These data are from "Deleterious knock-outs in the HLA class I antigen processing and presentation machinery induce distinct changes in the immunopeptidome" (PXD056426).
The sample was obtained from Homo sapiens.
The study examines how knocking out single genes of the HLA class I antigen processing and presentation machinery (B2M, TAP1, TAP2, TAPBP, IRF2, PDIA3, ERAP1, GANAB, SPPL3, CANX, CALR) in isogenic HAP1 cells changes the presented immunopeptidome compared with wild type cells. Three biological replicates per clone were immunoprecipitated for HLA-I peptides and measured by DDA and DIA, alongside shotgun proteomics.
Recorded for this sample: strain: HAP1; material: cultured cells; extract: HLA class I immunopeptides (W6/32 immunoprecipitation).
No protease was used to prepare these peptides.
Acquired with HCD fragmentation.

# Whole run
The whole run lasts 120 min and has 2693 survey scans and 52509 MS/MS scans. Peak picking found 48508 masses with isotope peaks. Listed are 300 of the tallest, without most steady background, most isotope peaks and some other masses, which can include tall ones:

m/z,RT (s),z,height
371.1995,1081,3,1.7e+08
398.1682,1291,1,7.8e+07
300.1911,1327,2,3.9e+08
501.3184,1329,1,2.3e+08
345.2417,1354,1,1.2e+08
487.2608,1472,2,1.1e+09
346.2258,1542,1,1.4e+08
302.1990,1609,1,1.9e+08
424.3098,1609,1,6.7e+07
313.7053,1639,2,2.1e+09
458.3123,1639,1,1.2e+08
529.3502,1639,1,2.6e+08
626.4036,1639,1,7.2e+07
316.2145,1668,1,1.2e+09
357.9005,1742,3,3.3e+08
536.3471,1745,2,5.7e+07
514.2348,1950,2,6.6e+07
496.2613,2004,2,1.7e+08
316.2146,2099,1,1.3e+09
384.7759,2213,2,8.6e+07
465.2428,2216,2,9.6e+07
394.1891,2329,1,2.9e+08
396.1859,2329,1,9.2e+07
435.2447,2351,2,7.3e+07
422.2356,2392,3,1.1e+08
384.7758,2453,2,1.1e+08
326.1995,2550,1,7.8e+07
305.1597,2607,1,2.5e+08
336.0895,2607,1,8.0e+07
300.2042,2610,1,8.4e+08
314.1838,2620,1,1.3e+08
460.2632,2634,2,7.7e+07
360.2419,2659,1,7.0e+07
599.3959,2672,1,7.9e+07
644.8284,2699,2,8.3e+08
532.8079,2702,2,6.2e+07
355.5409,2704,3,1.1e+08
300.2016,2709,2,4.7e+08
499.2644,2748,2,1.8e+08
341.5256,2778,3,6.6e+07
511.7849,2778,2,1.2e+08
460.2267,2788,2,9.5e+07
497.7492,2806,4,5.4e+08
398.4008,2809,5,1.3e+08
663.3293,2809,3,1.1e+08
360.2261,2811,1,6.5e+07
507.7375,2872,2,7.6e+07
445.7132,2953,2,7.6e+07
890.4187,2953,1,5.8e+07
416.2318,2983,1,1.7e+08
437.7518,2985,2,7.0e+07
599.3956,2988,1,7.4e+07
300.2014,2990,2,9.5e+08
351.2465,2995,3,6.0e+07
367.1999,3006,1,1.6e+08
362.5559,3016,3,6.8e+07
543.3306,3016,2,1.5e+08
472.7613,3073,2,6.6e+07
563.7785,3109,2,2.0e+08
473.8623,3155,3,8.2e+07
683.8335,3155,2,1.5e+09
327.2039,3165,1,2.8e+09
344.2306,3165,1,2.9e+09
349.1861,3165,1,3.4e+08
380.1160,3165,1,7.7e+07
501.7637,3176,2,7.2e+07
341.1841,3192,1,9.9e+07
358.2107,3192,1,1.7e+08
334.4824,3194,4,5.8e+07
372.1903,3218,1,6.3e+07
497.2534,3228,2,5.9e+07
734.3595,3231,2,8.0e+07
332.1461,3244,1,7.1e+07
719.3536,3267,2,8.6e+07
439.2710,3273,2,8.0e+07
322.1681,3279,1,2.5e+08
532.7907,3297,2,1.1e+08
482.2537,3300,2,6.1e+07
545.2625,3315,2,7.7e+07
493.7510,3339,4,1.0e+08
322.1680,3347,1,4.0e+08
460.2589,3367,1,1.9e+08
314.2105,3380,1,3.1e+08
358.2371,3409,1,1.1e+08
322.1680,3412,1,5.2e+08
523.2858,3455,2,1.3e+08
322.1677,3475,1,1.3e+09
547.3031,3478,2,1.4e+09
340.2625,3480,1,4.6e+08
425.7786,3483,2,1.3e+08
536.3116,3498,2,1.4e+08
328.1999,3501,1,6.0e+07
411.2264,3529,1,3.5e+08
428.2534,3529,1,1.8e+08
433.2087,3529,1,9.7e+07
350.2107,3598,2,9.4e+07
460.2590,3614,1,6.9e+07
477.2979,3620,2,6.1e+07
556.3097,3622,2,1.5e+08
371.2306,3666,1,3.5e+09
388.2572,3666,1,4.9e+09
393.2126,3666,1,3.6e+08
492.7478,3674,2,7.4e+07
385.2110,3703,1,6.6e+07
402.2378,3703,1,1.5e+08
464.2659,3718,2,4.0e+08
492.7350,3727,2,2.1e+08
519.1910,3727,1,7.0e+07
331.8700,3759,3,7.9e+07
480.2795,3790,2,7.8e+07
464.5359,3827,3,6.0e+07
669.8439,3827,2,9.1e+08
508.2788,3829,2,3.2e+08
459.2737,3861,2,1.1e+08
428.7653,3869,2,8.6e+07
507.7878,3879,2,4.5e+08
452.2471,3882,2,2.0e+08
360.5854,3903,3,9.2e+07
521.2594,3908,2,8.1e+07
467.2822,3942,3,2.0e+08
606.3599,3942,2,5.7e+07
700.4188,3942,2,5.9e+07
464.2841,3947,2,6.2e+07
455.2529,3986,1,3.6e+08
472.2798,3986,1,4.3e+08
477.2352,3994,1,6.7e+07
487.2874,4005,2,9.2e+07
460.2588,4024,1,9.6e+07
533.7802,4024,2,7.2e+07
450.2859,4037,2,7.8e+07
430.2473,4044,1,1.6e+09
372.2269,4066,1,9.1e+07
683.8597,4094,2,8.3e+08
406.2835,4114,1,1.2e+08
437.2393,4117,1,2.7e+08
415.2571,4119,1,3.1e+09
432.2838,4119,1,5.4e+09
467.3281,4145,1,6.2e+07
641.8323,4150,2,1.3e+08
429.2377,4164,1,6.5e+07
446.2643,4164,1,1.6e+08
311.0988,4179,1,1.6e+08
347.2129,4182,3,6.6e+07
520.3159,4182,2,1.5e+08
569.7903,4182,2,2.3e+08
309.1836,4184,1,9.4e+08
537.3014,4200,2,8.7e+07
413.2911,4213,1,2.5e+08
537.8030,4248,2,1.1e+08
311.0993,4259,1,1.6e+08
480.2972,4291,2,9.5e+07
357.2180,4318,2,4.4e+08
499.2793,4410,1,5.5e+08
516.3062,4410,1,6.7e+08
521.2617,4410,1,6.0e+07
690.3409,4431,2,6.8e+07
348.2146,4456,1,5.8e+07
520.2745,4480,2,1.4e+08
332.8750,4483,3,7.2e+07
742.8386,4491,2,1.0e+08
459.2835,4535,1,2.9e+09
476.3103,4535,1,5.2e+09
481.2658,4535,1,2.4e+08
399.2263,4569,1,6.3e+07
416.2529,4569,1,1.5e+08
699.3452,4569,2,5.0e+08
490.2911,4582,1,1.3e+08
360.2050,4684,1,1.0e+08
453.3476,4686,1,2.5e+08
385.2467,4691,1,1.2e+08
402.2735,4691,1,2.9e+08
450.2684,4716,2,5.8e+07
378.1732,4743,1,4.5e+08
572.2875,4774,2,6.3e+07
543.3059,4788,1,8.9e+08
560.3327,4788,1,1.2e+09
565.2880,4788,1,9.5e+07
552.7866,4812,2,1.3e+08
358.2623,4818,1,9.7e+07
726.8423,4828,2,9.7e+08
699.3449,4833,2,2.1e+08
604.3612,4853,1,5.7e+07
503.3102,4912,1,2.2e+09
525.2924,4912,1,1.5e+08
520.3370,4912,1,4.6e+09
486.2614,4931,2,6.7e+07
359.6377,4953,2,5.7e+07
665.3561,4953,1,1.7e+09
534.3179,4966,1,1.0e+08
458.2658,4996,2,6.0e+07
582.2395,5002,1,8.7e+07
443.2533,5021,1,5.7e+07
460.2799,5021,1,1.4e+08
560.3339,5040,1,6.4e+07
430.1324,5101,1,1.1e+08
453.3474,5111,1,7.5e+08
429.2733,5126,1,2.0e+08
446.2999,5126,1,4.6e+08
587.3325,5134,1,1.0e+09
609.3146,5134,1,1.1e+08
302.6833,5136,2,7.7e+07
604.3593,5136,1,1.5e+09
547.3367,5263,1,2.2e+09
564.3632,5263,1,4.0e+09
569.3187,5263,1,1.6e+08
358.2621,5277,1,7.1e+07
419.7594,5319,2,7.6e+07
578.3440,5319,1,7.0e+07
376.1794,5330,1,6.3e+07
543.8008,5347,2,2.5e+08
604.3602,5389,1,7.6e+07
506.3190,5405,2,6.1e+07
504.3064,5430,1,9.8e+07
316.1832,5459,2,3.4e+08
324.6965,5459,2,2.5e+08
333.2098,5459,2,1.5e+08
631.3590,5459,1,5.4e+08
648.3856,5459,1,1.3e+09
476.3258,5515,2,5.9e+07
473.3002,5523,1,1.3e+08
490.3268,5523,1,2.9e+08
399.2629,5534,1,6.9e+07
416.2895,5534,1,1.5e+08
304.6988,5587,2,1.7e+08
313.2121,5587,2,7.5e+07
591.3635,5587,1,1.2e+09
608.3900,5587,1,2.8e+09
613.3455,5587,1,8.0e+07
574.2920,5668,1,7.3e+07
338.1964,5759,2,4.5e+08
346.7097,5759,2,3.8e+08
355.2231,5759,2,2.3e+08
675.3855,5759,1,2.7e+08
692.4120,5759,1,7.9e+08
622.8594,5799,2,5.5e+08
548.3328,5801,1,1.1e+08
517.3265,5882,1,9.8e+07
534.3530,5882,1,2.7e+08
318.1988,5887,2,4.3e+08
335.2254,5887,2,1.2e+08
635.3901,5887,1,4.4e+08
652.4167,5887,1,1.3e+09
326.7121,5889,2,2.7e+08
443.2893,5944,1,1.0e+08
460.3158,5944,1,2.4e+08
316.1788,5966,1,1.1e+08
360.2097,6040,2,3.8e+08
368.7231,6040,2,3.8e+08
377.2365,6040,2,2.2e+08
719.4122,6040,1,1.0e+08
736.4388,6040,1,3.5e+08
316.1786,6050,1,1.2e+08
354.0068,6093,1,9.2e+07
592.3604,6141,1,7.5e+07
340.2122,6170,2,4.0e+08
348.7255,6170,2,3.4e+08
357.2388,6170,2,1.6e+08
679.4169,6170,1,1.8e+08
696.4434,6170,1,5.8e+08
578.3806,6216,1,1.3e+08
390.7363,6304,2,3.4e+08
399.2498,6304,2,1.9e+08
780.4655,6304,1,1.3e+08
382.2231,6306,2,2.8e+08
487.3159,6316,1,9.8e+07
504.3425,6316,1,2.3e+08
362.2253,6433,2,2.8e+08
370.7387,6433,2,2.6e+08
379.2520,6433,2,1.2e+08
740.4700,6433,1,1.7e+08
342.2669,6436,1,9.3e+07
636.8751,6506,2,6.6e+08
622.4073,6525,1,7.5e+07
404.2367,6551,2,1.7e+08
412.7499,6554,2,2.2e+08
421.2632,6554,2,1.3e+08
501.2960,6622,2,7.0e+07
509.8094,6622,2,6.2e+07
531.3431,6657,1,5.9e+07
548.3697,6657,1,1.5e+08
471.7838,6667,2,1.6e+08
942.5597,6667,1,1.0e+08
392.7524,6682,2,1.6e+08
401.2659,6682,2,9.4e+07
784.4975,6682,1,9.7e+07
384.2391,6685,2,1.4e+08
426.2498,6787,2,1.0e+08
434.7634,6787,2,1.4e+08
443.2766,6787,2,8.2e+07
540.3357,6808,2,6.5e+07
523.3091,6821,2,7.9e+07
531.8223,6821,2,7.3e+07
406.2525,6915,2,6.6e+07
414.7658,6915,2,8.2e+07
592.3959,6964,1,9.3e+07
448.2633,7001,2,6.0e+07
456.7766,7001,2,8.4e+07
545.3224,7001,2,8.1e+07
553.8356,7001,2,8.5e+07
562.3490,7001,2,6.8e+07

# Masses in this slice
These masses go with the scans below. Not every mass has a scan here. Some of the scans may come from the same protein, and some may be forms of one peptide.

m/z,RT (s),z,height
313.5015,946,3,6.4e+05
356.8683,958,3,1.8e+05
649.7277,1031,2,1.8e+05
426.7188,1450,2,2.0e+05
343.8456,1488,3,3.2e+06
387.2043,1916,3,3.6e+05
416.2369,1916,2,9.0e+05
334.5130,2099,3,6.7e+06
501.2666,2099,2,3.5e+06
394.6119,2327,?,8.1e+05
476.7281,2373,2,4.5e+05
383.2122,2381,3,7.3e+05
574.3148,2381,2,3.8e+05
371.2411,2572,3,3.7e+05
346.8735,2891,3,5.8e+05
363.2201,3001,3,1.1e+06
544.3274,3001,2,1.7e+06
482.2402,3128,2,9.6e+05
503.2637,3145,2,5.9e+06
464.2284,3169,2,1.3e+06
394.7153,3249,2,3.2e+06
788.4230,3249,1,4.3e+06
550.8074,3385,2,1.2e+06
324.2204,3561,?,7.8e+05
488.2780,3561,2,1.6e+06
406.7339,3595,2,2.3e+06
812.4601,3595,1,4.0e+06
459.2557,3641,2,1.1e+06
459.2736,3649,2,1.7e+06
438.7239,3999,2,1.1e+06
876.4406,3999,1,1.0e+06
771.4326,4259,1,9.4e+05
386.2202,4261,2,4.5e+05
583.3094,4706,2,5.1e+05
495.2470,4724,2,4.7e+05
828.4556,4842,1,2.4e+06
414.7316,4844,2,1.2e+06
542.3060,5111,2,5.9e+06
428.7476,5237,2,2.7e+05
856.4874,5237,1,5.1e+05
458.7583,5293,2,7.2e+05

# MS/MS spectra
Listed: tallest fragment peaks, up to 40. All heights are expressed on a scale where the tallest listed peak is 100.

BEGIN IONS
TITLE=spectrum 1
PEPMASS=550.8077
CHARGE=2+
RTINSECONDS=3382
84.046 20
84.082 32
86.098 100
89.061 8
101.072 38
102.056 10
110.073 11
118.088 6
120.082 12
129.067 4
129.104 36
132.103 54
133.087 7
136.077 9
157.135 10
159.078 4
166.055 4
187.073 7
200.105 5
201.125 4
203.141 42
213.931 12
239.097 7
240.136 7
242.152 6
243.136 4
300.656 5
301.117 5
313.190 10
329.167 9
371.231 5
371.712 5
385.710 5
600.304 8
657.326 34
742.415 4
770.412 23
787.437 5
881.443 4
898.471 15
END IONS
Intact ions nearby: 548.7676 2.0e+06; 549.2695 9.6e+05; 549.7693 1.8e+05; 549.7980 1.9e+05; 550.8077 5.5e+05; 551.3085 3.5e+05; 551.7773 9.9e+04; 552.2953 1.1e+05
What each peak is: 132.103: y1 +L | 203.141: y2 +A | 600.304: b5 | 300.656: b5++ | 657.326: b6 +G | 329.167: b6++ | 770.412: b7 +I | 385.710: b7++ | 898.471: b8 +Q | 313.190: y3-H2O | 240.136: b2-H2O | 881.443: b8-NH3 | 742.415: a7 | 159.078: int(EG-CO) | 187.073: int(EG) | 200.105: int(QA) | 242.152: int(IQ) | 301.117: int(NEG) | 84.046: Imm-E-H2O | 84.082: Imm-K-NH3 | 86.098: Imm-L/I | 101.072: Imm-Q | 102.056: Imm-E
Putative IDs:
* KEVNEGIQAL (near certain)
From: Formin-binding protein 4 (FNBP4, Q8N3X1)

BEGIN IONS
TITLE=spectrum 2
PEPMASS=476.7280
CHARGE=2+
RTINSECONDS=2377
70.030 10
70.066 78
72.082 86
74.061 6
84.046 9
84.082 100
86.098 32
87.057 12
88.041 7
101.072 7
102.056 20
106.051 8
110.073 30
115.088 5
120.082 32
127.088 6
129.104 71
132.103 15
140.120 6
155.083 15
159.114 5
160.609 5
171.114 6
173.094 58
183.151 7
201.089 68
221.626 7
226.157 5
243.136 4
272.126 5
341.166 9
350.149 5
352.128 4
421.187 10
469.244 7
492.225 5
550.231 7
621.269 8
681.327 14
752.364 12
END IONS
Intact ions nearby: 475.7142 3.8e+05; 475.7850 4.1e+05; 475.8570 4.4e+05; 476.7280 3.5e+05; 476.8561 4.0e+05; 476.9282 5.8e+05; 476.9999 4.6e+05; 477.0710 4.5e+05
What each peak is: 132.103: y1 +L | 469.244: y4 +HAE | 681.327: y6 +PD | 341.166: y6++ | 752.364: y7 +A | 201.089: b2 +AE | 272.126: b3 +A | 621.269: b6 +PDH | 243.136: y2-H2O | 173.094: a2 | 350.149: int(PDH) | 421.187: int(APDH) | 550.231: int(PDHAE) | 70.066: Imm-P | 84.046: Imm-E-H2O | 86.098: Imm-L/I | 88.041: Imm-D | 102.056: Imm-E | 110.073: Imm-H
Putative IDs:
* AEAPDHAEL (near certain)
From: MAM domain-containing glycosylphosphatidylinositol anchor protein 1 (MDGA1, Q8NFP4)

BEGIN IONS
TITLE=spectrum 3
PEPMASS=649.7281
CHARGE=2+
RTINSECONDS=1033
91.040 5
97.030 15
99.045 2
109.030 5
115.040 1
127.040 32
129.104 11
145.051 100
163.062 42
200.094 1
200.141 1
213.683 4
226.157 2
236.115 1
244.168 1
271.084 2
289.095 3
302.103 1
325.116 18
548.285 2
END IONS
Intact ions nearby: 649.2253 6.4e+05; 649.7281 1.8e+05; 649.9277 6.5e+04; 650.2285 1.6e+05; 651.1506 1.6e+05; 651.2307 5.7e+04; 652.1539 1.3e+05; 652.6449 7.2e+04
What each peak is: nothing assigned
Putative IDs: no reliable match

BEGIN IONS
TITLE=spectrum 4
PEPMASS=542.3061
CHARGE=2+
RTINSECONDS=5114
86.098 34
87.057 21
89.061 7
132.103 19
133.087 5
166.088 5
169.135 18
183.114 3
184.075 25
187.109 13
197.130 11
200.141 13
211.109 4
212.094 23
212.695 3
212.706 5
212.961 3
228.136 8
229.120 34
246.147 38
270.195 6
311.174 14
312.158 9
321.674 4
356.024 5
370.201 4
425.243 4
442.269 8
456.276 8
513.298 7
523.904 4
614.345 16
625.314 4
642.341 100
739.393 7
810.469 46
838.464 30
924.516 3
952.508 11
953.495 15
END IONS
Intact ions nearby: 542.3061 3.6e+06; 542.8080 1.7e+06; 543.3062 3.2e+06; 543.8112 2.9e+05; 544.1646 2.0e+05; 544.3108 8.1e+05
What each peak is: 132.103: y1 +L | 246.147: y2 +N | 442.269: y4 +PV | 270.195: b2 +RL | 456.276: b3 +W | 513.298: b4 +G | 642.341: b5 +E | 321.674: b5++ | 739.393: b6 +P | 370.201: b6++ | 838.464: b7 +V | 952.508: b8 +N | 228.136: y2-H2O | 229.120: y2-NH3 | 425.243: y4-NH3 | 625.314: b5-NH3 | 614.345: a5 | 810.469: a7 | 924.516: a8 | 169.135: int(PV-CO) | 197.130: int(PV) | 311.174: int(PVN) | 86.098: Imm-L/I | 87.057: Imm-N
Putative IDs:
* RLWGEPVNL (near certain)
From: Ubiquitin carboxyl-terminal hydrolase 9X (USP9X, Q93008) (or a close relative)

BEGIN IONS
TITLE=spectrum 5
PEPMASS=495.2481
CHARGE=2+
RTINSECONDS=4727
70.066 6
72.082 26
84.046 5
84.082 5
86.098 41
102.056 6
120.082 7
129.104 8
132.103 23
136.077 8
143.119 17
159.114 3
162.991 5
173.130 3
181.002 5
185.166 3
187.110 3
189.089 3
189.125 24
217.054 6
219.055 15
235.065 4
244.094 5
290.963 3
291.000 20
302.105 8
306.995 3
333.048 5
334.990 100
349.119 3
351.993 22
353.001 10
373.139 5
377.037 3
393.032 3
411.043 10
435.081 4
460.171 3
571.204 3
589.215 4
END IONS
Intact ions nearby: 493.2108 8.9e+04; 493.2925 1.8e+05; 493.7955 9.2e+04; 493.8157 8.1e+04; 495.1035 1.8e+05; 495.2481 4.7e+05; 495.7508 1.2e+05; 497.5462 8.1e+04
What each peak is: 132.103: y1 +L | 189.125: y2 +G | 460.171: b4 | 589.215: b5 +E | 571.204: b5-H2O | 189.089: a2 | 373.139: int(ENE) | 72.082: Imm-V | 84.046: Imm-E-H2O | 86.098: Imm-L/I | 102.056: Imm-E
Putative IDs:
* SENEEIVGL (very likely)
* TEDNIEVGI (long shot)
From: Heat shock 70 kDa protein 14 (HSPA14, Q0VDF9)

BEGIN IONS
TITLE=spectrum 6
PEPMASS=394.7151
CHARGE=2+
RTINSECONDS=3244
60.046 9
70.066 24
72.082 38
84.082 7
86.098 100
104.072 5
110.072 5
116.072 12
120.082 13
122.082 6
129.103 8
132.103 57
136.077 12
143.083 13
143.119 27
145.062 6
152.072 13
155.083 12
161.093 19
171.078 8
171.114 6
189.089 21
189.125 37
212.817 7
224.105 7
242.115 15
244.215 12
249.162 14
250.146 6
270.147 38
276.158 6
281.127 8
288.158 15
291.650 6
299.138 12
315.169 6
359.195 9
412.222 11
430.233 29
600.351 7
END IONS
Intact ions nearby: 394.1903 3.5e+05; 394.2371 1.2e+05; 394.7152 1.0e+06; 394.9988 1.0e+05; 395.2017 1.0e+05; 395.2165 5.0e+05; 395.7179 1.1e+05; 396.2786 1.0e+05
What each peak is: 132.103: y1 +L | 189.125: y2 +G | 276.158: y3 +S | 430.233: y5 +PG | 189.089: b2 +ST | 288.158: b3 +V | 359.195: b4 +A | 171.114: y2-H2O | 315.169: y4-H2O | 412.222: y5-H2O | 171.078: b2-H2O | 270.147: b3-H2O | 60.046: a1 | 161.093: a2 | 145.062: int(GS) | 155.083: int(PG) | 224.105: int(PGS-H2O) | 242.115: int(PGS) | 299.138: int(PGSG) | 70.066: Imm-P | 72.082: Imm-V | 86.098: Imm-L/I
Putative IDs:
* STVAPGSGL (very likely)
* SISAPGSGI (long shot)
From: Mediator of RNA polymerase II transcription subunit 25 (MED25, Q71SY5)

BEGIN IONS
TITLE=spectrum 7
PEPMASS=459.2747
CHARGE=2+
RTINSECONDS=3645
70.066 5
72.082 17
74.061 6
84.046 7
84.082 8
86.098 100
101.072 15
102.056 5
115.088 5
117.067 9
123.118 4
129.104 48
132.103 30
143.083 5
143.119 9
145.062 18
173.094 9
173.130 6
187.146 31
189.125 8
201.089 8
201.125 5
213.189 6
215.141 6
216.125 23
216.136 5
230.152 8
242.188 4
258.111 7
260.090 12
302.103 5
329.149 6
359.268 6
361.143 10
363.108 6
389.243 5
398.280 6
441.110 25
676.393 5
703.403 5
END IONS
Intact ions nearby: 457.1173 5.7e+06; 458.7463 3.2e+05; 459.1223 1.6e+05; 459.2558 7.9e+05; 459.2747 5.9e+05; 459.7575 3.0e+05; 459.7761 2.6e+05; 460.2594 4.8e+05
What each peak is: 703.403: y7 | 215.141: b2 +TL | 74.061: a1 | 187.146: a2 | 258.111: int(DAA) | 72.082: Imm-V | 84.082: Imm-K-NH3 | 86.098: Imm-L/I
Putative IDs:
* TLDAAISKV (toss-up)
* TLTQITAGL (long shot)
From: E3 ubiquitin-protein ligase UBR4 (UBR4, Q5T4S7), if the peptide is right

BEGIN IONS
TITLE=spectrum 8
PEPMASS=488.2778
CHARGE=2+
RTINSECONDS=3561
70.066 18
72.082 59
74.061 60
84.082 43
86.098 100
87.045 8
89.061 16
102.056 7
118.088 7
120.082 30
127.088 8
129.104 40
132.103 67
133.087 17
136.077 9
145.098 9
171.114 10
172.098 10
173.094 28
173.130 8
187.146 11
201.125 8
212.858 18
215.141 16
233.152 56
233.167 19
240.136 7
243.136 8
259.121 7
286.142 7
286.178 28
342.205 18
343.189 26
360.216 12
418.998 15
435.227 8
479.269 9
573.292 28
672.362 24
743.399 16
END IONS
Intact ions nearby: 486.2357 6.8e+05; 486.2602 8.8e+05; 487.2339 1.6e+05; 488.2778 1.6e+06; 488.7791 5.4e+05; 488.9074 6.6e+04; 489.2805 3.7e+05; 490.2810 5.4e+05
What each peak is: 132.103: y1 +L | 233.152: y2 +T | 573.292: b5 | 672.362: b6 +V | 743.399: b7 +A | 215.141: y2-H2O | 286.178: y3-H2O | 240.136: b2-H2O | 479.269: p-H2O++ | 145.098: int(AT-CO) | 171.114: int(VA) | 173.094: int(AT) | 173.130: int(TV-CO) | 201.125: int(TV) | 72.082: Imm-V | 74.061: Imm-T | 84.082: Imm-K-NH3 | 86.098: Imm-L/I | 102.056: Imm-E
Putative IDs:
* KEDTVVATL (near certain)
From: Proto-oncogene tyrosine-protein kinase receptor Ret (RET, P07949)

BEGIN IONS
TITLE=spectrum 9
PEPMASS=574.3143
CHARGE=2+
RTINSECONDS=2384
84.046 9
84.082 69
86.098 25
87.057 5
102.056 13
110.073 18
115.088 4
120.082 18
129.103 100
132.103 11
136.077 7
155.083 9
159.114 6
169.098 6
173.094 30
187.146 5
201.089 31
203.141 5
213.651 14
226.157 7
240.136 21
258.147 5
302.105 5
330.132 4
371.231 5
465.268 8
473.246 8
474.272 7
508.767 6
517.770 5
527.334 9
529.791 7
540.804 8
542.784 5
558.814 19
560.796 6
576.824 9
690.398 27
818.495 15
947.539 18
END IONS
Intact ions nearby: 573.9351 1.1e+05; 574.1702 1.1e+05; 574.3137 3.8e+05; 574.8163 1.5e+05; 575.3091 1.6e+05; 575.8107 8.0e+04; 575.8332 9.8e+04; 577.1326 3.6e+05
What each peak is: 132.103: y1 +L | 203.141: y2 +A | 371.231: y4 +PA | 527.334: y5 +R | 690.398: y6 +Y | 818.495: y7 +K | 947.539: y8 +E | 474.272: y8++ | 201.089: b2 +AE | 330.132: b3 +E | 473.246: b8++ | 508.767: b9++ +A | 465.268: y8-H2O++ | 529.791: y9-H2O++ | 173.094: a2 | 240.136: int(PAA) | 84.046: Imm-E-H2O | 84.082: Imm-K-NH3 | 86.098: Imm-L/I | 102.056: Imm-E | 136.077: Imm-Y
Putative IDs:
* AEEKYRPAAL (near certain)
From: Ubiquitin carboxyl-terminal hydrolase 34 (USP34, Q70CQ2)

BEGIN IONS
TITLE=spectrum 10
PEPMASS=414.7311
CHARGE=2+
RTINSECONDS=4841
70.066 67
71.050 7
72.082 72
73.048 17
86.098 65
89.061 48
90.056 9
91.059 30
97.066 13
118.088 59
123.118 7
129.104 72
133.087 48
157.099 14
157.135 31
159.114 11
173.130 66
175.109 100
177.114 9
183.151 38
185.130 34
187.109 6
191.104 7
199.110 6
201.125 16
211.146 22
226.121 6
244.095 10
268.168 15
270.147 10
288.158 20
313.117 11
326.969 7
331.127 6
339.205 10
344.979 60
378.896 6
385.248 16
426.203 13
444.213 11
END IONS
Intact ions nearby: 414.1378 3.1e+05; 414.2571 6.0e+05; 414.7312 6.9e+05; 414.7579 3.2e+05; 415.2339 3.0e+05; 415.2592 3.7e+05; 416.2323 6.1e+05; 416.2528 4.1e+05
What each peak is: 118.088: y1 +V | 175.109: y2 +G | 385.248: y4 +PI | 201.125: b2 +SL | 444.213: b5 +DGA | 157.099: y2-H2O | 426.203: b5-H2O | 173.130: a2 | 288.158: a3 | 183.151: int(PI-CO) | 211.146: int(PI) | 226.121: int(GAP) | 244.095: int(DGA) | 268.168: int(PIG) | 339.205: int(GAPI) | 70.066: Imm-P | 72.082: Imm-V | 86.098: Imm-L/I
Putative IDs:
* SLDGAPIGV (toss-up)
* TVDQPLGV (toss-up)
From: Band 4.1-like protein 2 (EPB41L2, O43491), if the peptide is right

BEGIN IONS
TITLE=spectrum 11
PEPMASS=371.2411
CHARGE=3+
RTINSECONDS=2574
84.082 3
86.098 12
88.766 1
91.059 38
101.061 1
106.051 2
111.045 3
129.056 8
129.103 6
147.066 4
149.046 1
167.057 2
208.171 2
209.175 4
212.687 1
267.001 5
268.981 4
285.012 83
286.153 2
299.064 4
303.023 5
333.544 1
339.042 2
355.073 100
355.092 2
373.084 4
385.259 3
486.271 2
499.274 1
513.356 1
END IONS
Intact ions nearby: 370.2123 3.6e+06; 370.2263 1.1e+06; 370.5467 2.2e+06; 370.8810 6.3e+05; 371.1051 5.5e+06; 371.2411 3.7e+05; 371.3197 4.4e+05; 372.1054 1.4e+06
What each peak is: 385.259: y3 +PRL | 513.356: y4 +K | 286.153: b2 +RE | 486.271: b4 +SL | 84.082: Imm-K-NH3 | 86.098: Imm-L/I
Putative IDs:
* RESLIKPRL (very likely)
From: DNA excision repair protein ERCC-6-like 2 (ERCC6L2, Q5T890)

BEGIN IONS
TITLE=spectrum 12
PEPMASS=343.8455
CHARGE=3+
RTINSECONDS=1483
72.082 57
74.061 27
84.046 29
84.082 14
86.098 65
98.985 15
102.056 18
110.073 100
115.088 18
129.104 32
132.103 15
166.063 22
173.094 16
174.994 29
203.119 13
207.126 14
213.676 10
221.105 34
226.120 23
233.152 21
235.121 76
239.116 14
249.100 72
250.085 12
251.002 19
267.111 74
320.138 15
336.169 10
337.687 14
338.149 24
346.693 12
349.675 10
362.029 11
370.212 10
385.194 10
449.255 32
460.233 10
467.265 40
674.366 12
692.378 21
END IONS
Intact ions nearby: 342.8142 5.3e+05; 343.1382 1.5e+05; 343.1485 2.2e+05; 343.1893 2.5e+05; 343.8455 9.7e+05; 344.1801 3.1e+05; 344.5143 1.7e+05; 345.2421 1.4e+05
What each peak is: 132.103: y1 +L | 233.152: y2 +T | 370.212: y3 +H | 467.265: y4 +P | 692.378: y6 +PQ | 346.693: y6++ | 338.149: b3 +AEH | 449.255: y4-H2O | 674.366: y6-H2O | 337.687: y6-H2O++ | 320.138: b3-H2O | 173.094: a2 | 336.169: int(PHT) | 460.233: int(HPQP) | 74.061: Imm-T | 84.046: Imm-E-H2O | 86.098: Imm-L/I | 102.056: Imm-E | 110.073: Imm-H
Putative IDs:
* AEHPQPHTL (near certain)
From: Laminin subunit alpha-5 (LAMA5, O15230)

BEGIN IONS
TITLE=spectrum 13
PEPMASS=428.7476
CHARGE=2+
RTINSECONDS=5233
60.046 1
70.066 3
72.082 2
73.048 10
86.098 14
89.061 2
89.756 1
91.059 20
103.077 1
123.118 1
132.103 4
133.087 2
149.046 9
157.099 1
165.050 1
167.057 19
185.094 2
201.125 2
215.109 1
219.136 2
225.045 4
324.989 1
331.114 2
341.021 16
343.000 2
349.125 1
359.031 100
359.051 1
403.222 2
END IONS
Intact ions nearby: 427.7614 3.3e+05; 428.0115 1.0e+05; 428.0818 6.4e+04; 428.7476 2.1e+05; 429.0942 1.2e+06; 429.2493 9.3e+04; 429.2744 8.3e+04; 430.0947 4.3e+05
What each peak is: 132.103: y1 +L | 219.136: y2 +S | 403.222: y4 +PS | 157.099: b2 +VG | 201.125: y2-H2O | 60.046: Imm-S | 70.066: Imm-P | 72.082: Imm-V | 86.098: Imm-L/I
Putative IDs:
* VGIPSPSSL (toss-up)
* VGLPSPSSL (toss-up)
From: Protein diaphanous homolog 1 (DIAPH1, O60610) (or a close relative)

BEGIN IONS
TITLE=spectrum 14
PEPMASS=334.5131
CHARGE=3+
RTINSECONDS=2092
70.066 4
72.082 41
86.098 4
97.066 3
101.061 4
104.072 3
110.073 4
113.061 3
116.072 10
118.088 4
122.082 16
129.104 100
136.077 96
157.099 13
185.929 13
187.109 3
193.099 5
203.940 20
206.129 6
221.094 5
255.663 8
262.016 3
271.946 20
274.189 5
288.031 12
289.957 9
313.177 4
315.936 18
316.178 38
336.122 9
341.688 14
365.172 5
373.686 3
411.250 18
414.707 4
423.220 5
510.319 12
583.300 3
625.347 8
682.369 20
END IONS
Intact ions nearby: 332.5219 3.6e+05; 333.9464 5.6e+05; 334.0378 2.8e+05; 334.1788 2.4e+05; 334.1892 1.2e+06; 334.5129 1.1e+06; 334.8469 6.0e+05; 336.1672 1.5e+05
What each peak is: 118.088: y1 +V | 274.189: y2 +R | 411.250: y3 +H | 206.129: y3++ | 510.319: y4 +V | 255.663: y4++ | 625.347: y5 +D | 313.177: y5++ | 682.369: y6 +G | 341.688: y6++ | 423.220: y7++ +Y | 157.099: b2 +GV | 414.707: y7-NH3++ | 129.104: a2 | 193.099: int(YG-CO) | 221.094: int(YG) | 336.122: int(YGD) | 72.082: Imm-V | 110.073: Imm-H | 136.077: Imm-Y
Putative IDs:
* GVYGDVHRV (near certain)
From: Polypyrimidine tract-binding protein 3 (PTBP3, O95758)

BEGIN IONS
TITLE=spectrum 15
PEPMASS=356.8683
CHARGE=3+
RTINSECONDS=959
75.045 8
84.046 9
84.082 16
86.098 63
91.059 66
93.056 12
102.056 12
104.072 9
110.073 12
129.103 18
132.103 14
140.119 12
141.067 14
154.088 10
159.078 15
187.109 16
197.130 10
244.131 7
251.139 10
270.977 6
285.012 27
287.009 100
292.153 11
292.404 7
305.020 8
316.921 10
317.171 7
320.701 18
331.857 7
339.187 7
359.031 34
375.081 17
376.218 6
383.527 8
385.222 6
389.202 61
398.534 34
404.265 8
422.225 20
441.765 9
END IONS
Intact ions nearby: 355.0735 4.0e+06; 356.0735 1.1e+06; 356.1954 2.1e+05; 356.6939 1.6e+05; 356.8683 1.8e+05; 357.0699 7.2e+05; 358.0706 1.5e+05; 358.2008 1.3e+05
What each peak is: 404.265: y3 +TKR | 320.701: y5++ +HV | 385.222: y6++ +E | 441.765: y7++ +I | 376.218: y6-H2O++ | 159.078: a2 | 84.046: Imm-E-H2O | 84.082: Imm-K-NH3 | 86.098: Imm-L/I | 102.056: Imm-E | 110.073: Imm-H
Putative IDs:
* GEIEHVTKR (near certain)
From: Condensin-2 complex subunit D3 (NCAPD3, P42695)

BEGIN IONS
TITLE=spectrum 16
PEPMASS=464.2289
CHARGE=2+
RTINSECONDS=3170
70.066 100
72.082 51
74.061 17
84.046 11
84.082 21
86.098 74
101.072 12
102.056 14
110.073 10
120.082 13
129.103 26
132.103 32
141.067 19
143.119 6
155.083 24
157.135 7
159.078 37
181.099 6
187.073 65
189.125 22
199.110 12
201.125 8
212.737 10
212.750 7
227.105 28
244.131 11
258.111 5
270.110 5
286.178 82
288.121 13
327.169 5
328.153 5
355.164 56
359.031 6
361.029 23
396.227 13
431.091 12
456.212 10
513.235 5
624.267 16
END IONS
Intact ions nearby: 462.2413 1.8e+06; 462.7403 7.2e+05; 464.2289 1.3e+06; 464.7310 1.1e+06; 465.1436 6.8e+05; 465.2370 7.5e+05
What each peak is: 132.103: y1 +L | 189.125: y2 +G | 286.178: y3 +P | 187.073: b2 +GE | 288.121: b3 +T | 396.227: y4-H2O | 270.110: b3-H2O | 624.267: b6-H2O | 159.078: a2 | 155.083: int(PG) | 181.099: int(TP-H2O) | 199.110: int(TP) | 227.105: int(PE) | 258.111: int(EQ) | 328.153: int(ETP) | 355.164: int(PEQ) | 456.212: int(TPEQ) | 70.066: Imm-P | 74.061: Imm-T | 84.046: Imm-E-H2O | 86.098: Imm-L/I | 101.072: Imm-Q | 102.056: Imm-E
Putative IDs:
* GETPEQPGL (near certain)
From: EF-hand domain-containing protein D2 (EFHD2, Q96C19)

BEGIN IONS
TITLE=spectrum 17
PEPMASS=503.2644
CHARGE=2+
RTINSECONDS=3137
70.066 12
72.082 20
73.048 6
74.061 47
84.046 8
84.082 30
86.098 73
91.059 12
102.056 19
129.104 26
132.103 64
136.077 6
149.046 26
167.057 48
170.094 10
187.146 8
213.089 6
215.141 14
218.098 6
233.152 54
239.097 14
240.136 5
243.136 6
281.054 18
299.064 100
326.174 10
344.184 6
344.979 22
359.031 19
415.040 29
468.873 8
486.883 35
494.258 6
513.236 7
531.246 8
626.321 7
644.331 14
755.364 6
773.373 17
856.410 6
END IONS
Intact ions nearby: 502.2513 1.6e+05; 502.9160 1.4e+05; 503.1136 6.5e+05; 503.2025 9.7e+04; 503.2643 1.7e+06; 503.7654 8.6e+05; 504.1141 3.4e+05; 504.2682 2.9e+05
What each peak is: 132.103: y1 +L | 233.152: y2 +T | 531.246: b5 | 644.331: b6 +L | 773.373: b7 +E | 215.141: y2-H2O | 344.184: y3-H2O | 240.136: b2-H2O | 513.236: b5-H2O | 626.321: b6-H2O | 755.364: b7-H2O | 856.410: b8-H2O | 494.258: p-H2O++ | 74.061: Imm-T | 84.046: Imm-E-H2O | 84.082: Imm-K-NH3 | 86.098: Imm-L/I | 102.056: Imm-E
Putative IDs:
* KEDGTLETL (near certain)
From: HEAT repeat-containing protein 3 (HEATR3, Q7Z4Q2)

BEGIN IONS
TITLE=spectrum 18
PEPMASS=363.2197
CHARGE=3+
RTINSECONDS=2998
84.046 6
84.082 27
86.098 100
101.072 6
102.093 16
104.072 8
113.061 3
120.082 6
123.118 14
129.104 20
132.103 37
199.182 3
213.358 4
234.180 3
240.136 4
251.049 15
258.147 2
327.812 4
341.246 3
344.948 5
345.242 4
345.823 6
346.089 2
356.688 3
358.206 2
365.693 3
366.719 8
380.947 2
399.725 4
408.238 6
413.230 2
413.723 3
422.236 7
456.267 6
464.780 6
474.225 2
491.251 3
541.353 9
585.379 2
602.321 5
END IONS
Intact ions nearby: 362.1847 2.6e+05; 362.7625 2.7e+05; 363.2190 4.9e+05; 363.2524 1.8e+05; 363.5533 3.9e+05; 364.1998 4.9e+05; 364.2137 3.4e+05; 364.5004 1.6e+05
What each peak is: 132.103: y1 +L | 258.147: b2 +KE | 474.225: b4 +SE | 602.321: b5 +K | 365.693: b6++ +Q | 422.236: b7++ +L | 240.136: b2-H2O | 356.688: b6-H2O++ | 413.230: b7-H2O++ | 413.723: b7-NH3++ | 84.046: Imm-E-H2O | 84.082: Imm-K-NH3 | 86.098: Imm-L/I | 101.072: Imm-Q
Putative IDs:
* KESEKQLLL (near certain)
From: Vesicle transport protein SEC20 (BNIP1, Q12981)

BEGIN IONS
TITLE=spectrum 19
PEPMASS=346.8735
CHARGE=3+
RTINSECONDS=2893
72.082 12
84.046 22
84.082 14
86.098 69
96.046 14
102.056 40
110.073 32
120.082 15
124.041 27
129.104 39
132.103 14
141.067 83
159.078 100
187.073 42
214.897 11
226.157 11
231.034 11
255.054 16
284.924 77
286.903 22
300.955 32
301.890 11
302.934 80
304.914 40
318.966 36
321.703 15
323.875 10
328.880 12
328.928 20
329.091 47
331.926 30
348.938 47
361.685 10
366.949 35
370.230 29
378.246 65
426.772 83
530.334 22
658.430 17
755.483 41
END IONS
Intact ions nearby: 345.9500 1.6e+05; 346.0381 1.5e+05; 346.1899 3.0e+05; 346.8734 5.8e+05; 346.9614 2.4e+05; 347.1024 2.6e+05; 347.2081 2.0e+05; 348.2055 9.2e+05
What each peak is: 132.103: y1 +L | 530.334: y4 +EIR | 658.430: y5 +K | 755.483: y6 +P | 378.246: y6++ | 426.772: y7++ +P | 187.073: b2 +GE | 159.078: a2 | 84.046: Imm-E-H2O | 84.082: Imm-K-NH3 | 86.098: Imm-L/I | 102.056: Imm-E
Putative IDs:
* GEPPKEIRL (near certain)
From: Ribonucleoprotein PTB-binding 2 (RAVER2, Q9HCJ3)

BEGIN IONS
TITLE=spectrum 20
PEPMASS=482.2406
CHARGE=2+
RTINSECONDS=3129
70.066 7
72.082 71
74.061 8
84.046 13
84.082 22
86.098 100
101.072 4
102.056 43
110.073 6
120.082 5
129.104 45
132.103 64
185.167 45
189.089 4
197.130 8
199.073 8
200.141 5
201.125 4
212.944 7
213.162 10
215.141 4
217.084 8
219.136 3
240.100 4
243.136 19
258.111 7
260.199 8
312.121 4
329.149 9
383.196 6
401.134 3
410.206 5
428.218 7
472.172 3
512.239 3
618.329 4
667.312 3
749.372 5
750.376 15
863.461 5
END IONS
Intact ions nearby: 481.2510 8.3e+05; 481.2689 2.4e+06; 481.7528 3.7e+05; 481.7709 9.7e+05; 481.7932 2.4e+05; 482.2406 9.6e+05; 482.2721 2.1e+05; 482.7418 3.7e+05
What each peak is: 132.103: y1 +L | 258.111: b2 +QE | 329.149: b3 +A | 428.218: b4 +V | 243.136: y2-H2O | 240.100: b2-H2O | 312.121: b3-NH3 | 410.206: b4-H2O | 512.239: b5-NH3 | 101.072: a1 | 189.089: int(TS) | 199.073: int(SE-H2O) | 201.125: int(VT) | 217.084: int(SE) | 72.082: Imm-V | 74.061: Imm-T | 84.046: Imm-E-H2O | 86.098: Imm-L/I | 102.056: Imm-E
Putative IDs:
* QEAVTSSEL (near certain)
From: GPI-anchor transamidase component PIGS (PIGS, Q96S52)

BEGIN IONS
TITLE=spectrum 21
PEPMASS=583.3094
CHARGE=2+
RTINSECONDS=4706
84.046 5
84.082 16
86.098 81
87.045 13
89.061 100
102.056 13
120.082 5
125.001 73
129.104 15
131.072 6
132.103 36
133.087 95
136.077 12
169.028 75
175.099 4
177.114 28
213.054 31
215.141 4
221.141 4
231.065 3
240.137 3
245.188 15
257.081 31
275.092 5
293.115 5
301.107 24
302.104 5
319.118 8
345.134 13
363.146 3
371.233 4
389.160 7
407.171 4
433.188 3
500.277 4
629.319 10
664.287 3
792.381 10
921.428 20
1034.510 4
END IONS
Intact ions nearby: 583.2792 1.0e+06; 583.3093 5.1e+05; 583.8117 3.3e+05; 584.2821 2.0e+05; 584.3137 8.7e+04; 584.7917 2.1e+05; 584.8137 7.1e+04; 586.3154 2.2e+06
What each peak is: 132.103: y1 +L | 245.188: y2 +L | 371.233: b3 +KEI | 500.277: b4 +E | 629.319: b5 +E | 792.381: b6 +Y | 921.428: b7 +E | 1034.510: b8 +L | 240.137: b2-H2O | 84.046: Imm-E-H2O | 84.082: Imm-K-NH3 | 86.098: Imm-L/I | 102.056: Imm-E | 136.077: Imm-Y
Putative IDs:
* KEIEEYELL (near certain)
From: Phospholipid-transporting ATPase IG (ATP11C, Q8NB49)

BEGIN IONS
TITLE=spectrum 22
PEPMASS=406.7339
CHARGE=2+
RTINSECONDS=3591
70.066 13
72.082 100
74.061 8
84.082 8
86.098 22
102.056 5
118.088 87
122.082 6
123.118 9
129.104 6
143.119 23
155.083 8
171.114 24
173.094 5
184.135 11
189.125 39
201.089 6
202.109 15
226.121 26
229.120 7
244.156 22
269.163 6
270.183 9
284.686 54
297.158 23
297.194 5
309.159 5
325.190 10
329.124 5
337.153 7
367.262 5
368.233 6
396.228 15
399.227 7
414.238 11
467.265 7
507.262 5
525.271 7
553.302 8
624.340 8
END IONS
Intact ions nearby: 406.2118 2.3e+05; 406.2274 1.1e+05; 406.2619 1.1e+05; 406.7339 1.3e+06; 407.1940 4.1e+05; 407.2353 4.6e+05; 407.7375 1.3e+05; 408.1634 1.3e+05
What each peak is: 118.088: y1 +V | 189.125: y2 +A | 414.238: y5 +PGA | 171.114: b2 +VA | 270.183: b3 +V | 399.227: b4 +E | 553.302: b6 +PG | 624.340: b7 +A | 525.271: y6-H2O | 143.119: a2 | 155.083: int(PG) | 226.121: int(PGA) | 229.120: int(VE) | 297.158: int(PGAA) | 70.066: Imm-P | 72.082: Imm-V | 102.056: Imm-E
Putative IDs:
* VAVEPGAAV (near certain)
From: Large ribosomal subunit protein bL36m (MRPL36, Q9P0J6)

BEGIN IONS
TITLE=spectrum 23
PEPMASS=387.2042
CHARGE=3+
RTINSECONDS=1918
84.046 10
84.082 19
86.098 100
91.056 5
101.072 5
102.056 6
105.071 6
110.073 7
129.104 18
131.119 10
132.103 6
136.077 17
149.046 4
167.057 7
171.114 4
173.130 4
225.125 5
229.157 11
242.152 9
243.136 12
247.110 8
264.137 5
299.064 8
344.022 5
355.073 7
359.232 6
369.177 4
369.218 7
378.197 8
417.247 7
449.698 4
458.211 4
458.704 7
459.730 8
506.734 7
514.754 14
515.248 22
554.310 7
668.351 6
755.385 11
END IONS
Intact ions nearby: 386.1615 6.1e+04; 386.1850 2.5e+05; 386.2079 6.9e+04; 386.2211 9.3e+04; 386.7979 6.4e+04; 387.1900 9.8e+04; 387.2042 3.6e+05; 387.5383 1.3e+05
What each peak is: 132.103: y1 +L | 417.247: y3 +RE | 554.310: y4 +H | 668.351: y5 +N | 755.385: y6 +S | 378.197: y6++ | 459.730: y7++ +Y | 242.152: b2 +IQ | 514.754: b8++ | 243.136: y2-H2O | 515.248: y8-NH3++ | 225.125: b2-NH3 | 84.046: Imm-E-H2O | 86.098: Imm-L/I | 101.072: Imm-Q | 102.056: Imm-E | 110.073: Imm-H | 136.077: Imm-Y
Putative IDs:
* IQYSNHREL (near certain)
From: Polypyrimidine tract-binding protein 3 (PTBP3, O95758)

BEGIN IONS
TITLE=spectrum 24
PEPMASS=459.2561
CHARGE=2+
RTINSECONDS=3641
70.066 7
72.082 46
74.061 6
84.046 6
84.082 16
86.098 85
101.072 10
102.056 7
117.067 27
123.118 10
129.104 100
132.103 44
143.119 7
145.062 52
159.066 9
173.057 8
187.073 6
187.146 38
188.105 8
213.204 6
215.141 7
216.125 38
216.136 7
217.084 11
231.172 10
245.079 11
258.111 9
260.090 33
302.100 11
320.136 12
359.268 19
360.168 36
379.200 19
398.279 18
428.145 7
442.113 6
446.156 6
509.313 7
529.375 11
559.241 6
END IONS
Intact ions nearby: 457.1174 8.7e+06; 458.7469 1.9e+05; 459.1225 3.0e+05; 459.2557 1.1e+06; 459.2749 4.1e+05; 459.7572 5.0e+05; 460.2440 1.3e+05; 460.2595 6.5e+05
What each peak is: 132.103: y1 +L | 231.172: y2 +V | 359.268: y3 +K | 529.375: y5 +GI | 145.062: b2 +SG | 260.090: b3 +D | 446.156: b5 +EG | 559.241: b6 +I | 428.145: b5-H2O | 117.067: a2 | 173.057: int(GD) | 187.073: int(EG) | 217.084: int(DE-CO) | 245.079: int(DE) | 302.100: int(GDE) | 398.279: int(GIKV) | 72.082: Imm-V | 84.046: Imm-E-H2O | 84.082: Imm-K-NH3 | 86.098: Imm-L/I | 102.056: Imm-E
Putative IDs:
* SGDEGIKVL (near certain)
From: Proliferation marker protein Ki-67 (MKI67, P46013)

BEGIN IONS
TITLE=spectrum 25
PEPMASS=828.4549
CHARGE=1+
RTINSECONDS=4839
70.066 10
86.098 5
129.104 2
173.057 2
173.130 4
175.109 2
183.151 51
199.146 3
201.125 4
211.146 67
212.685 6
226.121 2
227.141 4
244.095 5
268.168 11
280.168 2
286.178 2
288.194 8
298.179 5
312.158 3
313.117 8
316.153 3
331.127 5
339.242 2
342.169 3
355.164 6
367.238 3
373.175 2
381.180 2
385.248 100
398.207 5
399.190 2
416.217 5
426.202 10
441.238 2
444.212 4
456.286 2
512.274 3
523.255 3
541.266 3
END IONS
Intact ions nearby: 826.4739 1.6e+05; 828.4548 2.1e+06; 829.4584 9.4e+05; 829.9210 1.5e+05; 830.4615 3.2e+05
What each peak is: 175.109: y2 +GV | 288.194: y3 +I | 385.248: y4 +P | 456.286: y5 +A | 201.125: b2 +SL | 316.153: b3 +D | 373.175: b4 +G | 444.212: b5 +A | 541.266: b6 +P | 367.238: y4-H2O | 355.164: b4-H2O | 426.202: b5-H2O | 523.255: b6-H2O | 173.130: a2 | 416.217: a5 | 173.057: int(DG) | 183.151: int(PI-CO) | 211.146: int(PI) | 226.121: int(GAP) | 244.095: int(DGA) | 268.168: int(PIG) | 70.066: Imm-P | 86.098: Imm-L/I
Putative IDs:
* SLDGAPIGV (near certain)
From: Band 4.1-like protein 2 (EPB41L2, O43491)

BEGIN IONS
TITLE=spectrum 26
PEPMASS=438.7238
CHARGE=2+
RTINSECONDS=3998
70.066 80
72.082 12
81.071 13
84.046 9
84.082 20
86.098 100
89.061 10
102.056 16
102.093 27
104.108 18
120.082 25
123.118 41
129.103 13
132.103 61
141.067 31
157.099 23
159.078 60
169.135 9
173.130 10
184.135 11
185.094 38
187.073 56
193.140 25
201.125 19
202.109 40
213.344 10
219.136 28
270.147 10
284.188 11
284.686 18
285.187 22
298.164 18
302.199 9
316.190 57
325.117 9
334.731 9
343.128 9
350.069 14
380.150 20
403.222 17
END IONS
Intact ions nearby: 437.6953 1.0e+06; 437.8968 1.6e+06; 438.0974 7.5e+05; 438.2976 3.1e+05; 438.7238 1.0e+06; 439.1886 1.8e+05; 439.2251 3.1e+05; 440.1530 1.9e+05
What each peak is: 132.103: y1 +L | 219.136: y2 +S | 316.190: y3 +P | 403.222: y4 +S | 187.073: b2 +GE | 201.125: y2-H2O | 343.128: b4-H2O | 159.078: a2 | 157.099: int(SP-CO) | 185.094: int(SP) | 70.066: Imm-P | 84.046: Imm-E-H2O | 86.098: Imm-L/I | 102.056: Imm-E
Putative IDs:
* GESSLSPSL (very likely)
* LSGSESPSL (long shot)
From: Ubiquitin carboxyl-terminal hydrolase 9X (USP9X, Q93008)

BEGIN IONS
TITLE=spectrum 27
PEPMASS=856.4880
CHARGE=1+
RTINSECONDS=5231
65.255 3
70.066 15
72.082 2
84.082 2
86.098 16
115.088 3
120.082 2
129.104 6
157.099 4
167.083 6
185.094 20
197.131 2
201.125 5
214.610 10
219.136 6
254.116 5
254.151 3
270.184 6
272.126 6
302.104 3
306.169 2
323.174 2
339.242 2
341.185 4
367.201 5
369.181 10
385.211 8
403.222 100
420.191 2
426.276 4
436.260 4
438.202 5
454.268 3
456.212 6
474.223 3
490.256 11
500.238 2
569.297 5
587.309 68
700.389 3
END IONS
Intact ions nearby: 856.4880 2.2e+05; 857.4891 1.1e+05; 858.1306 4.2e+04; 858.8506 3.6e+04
What each peak is: 219.136: y2 +SL | 306.169: y3 +S | 403.222: y4 +P | 490.256: y5 +S | 587.309: y6 +P | 700.389: y7 +I | 157.099: b2 +VG | 270.184: b3 +I | 454.268: b5 +PS | 201.125: y2-H2O | 385.211: y4-H2O | 569.297: y6-H2O | 436.260: b5-H2O | 129.104: a2 | 426.276: a5 | 167.083: int(PS-H2O) | 185.094: int(PS) | 254.116: int(SPS-H2O) | 272.126: int(SPS) | 369.181: int(PSPS) | 456.212: int(PSPSS) | 70.066: Imm-P | 72.082: Imm-V | 86.098: Imm-L/I
Putative IDs:
* VGIPSPSSL (toss-up)
* VGLPSPSSL (toss-up)
From: Protein diaphanous homolog 1 (DIAPH1, O60610) (or a close relative)

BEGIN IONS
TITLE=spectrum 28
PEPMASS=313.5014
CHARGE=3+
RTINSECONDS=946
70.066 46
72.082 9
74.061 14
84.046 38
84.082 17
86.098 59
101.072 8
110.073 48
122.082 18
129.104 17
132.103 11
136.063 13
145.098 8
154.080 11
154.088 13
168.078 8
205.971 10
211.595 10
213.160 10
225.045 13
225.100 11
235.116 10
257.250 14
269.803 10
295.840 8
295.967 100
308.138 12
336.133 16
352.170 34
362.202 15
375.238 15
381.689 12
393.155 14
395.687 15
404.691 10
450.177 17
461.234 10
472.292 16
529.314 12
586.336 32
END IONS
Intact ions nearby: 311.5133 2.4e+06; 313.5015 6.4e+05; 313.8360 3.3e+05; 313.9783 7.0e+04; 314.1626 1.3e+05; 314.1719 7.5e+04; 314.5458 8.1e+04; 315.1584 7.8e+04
What each peak is: 132.103: y1 +L | 375.238: y3 +RS | 472.292: y4 +P | 529.314: y5 +G | 586.336: y6 +G | 362.202: y7++ +H | 336.133: b3-NH3 | 168.078: b3-H2O++ | 393.155: b4-NH3 | 450.177: b5-NH3 | 225.100: b5-H2O++ | 352.170: b7-NH3++ | 395.687: b8-NH3++ | 101.072: a1 | 70.066: Imm-P | 84.046: Imm-Q-NH3 | 86.098: Imm-L/I | 110.073: Imm-H
Putative IDs:
* QSHGGPRSL (near certain)
From: TRAF-type zinc finger domain-containing protein 1 (TRAFD1, O14545)

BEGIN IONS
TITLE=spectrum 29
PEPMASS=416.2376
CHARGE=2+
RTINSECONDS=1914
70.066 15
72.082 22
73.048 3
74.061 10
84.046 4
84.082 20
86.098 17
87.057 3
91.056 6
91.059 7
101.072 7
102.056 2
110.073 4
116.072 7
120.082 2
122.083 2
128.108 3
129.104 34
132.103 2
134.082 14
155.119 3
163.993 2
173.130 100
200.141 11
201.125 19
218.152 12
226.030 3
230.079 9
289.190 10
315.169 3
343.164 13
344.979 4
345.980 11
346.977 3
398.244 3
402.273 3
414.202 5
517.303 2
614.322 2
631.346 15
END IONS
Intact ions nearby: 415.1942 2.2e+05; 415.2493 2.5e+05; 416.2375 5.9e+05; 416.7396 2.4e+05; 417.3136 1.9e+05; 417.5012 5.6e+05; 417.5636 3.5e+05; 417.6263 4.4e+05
What each peak is: 218.152: y2 +KA | 289.190: y3 +A | 402.273: y4 +I | 517.303: y5 +D | 631.346: y6 +N | 201.125: b2 +TV | 315.169: b3 +N | 614.322: b6 +DIA | 200.141: y2-H2O | 74.061: a1 | 173.130: a2 | 230.079: int(ND) | 343.164: int(NDI) | 414.202: int(NDIA) | 72.082: Imm-V | 84.082: Imm-K-NH3 | 86.098: Imm-L/I | 87.057: Imm-N
Putative IDs:
* TVNDIAKA (near certain)
From: Immunoglobulin G-binding protein A (spa, P38507, Staphylococcus aureus), a common contaminant

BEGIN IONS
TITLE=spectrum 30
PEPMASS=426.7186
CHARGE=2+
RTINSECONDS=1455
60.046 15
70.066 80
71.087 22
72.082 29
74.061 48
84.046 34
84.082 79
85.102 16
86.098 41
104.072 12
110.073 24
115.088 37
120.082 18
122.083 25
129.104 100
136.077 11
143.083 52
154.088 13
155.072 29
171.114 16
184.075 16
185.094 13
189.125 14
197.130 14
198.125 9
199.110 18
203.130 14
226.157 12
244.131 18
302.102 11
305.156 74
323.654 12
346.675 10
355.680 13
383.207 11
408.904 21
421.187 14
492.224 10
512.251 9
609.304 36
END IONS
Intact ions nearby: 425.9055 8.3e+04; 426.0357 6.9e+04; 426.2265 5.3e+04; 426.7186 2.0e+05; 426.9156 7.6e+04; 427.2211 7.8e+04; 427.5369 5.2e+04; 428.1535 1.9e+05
What each peak is: 189.125: y2 +AV | 383.207: y4 +GH | 512.251: y5 +E | 609.304: y6 +P | 305.156: y6++ | 355.680: y7++ +T | 143.083: b2 +AA | 244.131: b3 +T | 171.114: y2-H2O | 346.675: y7-H2O++ | 323.654: b7-H2O++ | 115.088: a2 | 199.110: int(TP) | 421.187: int(PEGH) | 492.224: int(PEGHA) | 70.066: Imm-P | 72.082: Imm-V | 74.061: Imm-T | 84.046: Imm-E-H2O | 110.073: Imm-H
Putative IDs:
* AATPEGHAV (near certain)
From: Laminin subunit alpha-5 (LAMA5, O15230)

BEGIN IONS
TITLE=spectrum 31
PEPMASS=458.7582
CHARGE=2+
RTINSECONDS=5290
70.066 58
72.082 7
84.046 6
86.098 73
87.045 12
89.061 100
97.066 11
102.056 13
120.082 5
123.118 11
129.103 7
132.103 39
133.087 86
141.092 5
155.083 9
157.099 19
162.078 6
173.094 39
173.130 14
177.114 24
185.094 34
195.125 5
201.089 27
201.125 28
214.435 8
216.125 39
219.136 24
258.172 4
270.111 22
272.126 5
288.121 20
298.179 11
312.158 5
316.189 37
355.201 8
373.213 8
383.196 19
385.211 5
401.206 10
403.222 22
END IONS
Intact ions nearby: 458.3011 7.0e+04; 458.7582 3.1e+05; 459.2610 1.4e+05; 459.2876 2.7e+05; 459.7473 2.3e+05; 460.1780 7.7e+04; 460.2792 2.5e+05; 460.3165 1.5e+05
What each peak is: 132.103: y1 +L | 219.136: y2 +S | 316.189: y3 +P | 403.222: y4 +S | 201.089: b2 +AE | 288.121: b3 +S | 401.206: b4 +I | 201.125: y2-H2O | 298.179: y3-H2O | 385.211: y4-H2O | 270.111: b3-H2O | 383.196: b4-H2O | 173.094: a2 | 373.213: a4 | 157.099: int(SP-CO) | 185.094: int(SP) | 272.126: int(SPS) | 70.066: Imm-P | 84.046: Imm-E-H2O | 86.098: Imm-L/I | 102.056: Imm-E
Putative IDs:
* AESIISPSL (near certain)
From: Zinc finger protein 507 (ZNF507, Q8TCN5)

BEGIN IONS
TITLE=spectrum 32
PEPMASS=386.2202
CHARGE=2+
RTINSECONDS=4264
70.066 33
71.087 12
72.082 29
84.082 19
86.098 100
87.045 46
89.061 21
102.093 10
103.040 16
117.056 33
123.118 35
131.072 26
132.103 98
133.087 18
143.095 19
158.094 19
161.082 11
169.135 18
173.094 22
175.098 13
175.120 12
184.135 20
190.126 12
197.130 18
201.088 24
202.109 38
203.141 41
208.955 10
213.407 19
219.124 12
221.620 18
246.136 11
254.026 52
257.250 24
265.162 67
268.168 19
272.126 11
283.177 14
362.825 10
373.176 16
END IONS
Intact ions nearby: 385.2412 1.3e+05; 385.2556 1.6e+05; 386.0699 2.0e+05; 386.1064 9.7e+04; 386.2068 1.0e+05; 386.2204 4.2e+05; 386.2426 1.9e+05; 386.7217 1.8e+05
What each peak is: 132.103: y1 +L | 203.141: y2 +A | 201.088: b2 +AE | 272.126: b3 +A | 373.176: b4 +T | 173.094: a2 | 268.168: int(PVA) | 70.066: Imm-P | 72.082: Imm-V | 86.098: Imm-L/I
Putative IDs:
* AEATPVAL (very likely)
* AEGPITAL (long shot)
From: Coiled-coil domain-containing protein 97 (CCDC97, Q96F63)

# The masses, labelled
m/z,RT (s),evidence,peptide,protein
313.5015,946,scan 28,QSHGGPRSL,TRAFD1
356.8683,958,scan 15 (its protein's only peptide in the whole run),GEIEHVTKR,NCAPD3 (rests on one peptide)
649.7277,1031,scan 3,not assigned,-
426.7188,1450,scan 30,AATPEGHAV,LAMA5
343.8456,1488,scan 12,AEHPQPHTL,LAMA5
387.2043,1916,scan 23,IQYSNHREL,PTBP3
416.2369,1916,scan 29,TVNDIAKA,"spa of Staphylococcus aureus, a contaminant"
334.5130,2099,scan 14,GVYGDVHRV,PTBP3
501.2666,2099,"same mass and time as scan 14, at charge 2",GVYGDVHRV,PTBP3
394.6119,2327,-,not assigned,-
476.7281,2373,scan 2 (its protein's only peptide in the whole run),AEAPDHAEL,MDGA1 (rests on one peptide)
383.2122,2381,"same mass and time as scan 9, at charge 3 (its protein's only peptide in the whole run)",AEEKYRPAAL,USP34 (rests on one peptide)
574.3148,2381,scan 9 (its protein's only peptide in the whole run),AEEKYRPAAL,USP34 (rests on one peptide)
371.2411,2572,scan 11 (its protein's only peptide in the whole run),RESLIKPRL,ERCC6L2 (rests on one peptide)
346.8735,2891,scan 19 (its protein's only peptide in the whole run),GEPPKEIRL,RAVER2 (rests on one peptide)
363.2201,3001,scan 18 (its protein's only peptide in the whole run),KESEKQLLL,BNIP1 (rests on one peptide)
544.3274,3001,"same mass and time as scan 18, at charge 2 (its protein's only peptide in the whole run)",KESEKQLLL,BNIP1 (rests on one peptide)
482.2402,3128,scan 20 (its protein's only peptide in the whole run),QEAVTSSEL,PIGS (rests on one peptide)
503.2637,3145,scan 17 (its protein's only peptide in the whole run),KEDGTLETL,HEATR3 (rests on one peptide)
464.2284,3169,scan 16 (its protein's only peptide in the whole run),GETPEQPGL,EFHD2 (rests on one peptide)
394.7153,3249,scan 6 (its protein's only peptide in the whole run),STVAPGSGL,MED25 (rests on one peptide)
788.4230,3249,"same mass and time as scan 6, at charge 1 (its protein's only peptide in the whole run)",STVAPGSGL,MED25 (rests on one peptide)
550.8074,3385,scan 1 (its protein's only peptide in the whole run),KEVNEGIQAL,FNBP4 (rests on one peptide)
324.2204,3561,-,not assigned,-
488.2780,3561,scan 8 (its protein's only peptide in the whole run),KEDTVVATL,RET (rests on one peptide)
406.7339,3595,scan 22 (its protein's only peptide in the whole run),VAVEPGAAV,MRPL36 (rests on one peptide)
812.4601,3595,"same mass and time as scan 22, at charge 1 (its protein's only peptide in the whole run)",VAVEPGAAV,MRPL36 (rests on one peptide)
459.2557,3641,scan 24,SGDEGIKVL,MKI67
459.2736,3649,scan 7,TLDAAISKV (uncertain),"UBR4, if the peptide is right"
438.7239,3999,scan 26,GESSLSPSL,USP9X
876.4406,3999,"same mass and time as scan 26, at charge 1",GESSLSPSL,USP9X
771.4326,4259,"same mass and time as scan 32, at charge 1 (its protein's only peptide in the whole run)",AEATPVAL,CCDC97 (rests on one peptide)
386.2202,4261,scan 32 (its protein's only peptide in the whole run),AEATPVAL,CCDC97 (rests on one peptide)
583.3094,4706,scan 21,KEIEEYELL,ATP11C
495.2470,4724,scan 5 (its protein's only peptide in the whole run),SENEEIVGL,HSPA14 (rests on one peptide)
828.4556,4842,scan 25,SLDGAPIGV,EPB41L2
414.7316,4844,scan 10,SLDGAPIGV (uncertain),"EPB41L2, if the peptide is right"
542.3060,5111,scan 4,RLWGEPVNL,USP9X (or a close relative)
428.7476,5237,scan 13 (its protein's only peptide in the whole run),VGIPSPSSL (I or L uncertain),DIAPH1 (or a close relative) (rests on one peptide)
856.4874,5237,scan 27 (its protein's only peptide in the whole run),VGIPSPSSL (I or L uncertain),DIAPH1 (or a close relative) (rests on one peptide)
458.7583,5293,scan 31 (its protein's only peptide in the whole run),AESIISPSL,ZNF507 (rests on one peptide)

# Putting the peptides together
- Scans 4 and 26: 2 peptides of Ubiquitin carboxyl-terminal hydrolase 9X (USP9X, Q93008). These scans cover residues 1068-1076 and 1672-1680 of its 2554 residues. 1 of the peptides could also come from a close relative.
- Scans 12 and 30: 2 peptides of Laminin subunit alpha-5 (LAMA5, O15230). These scans cover residues 881-889 and 3459-3467 of its 3695 residues.
- Scans 14 and 23: 2 peptides of Polypyrimidine tract-binding protein 3 (PTBP3, O95758). These scans cover residues 128-136 and 380-388 of its 552 residues.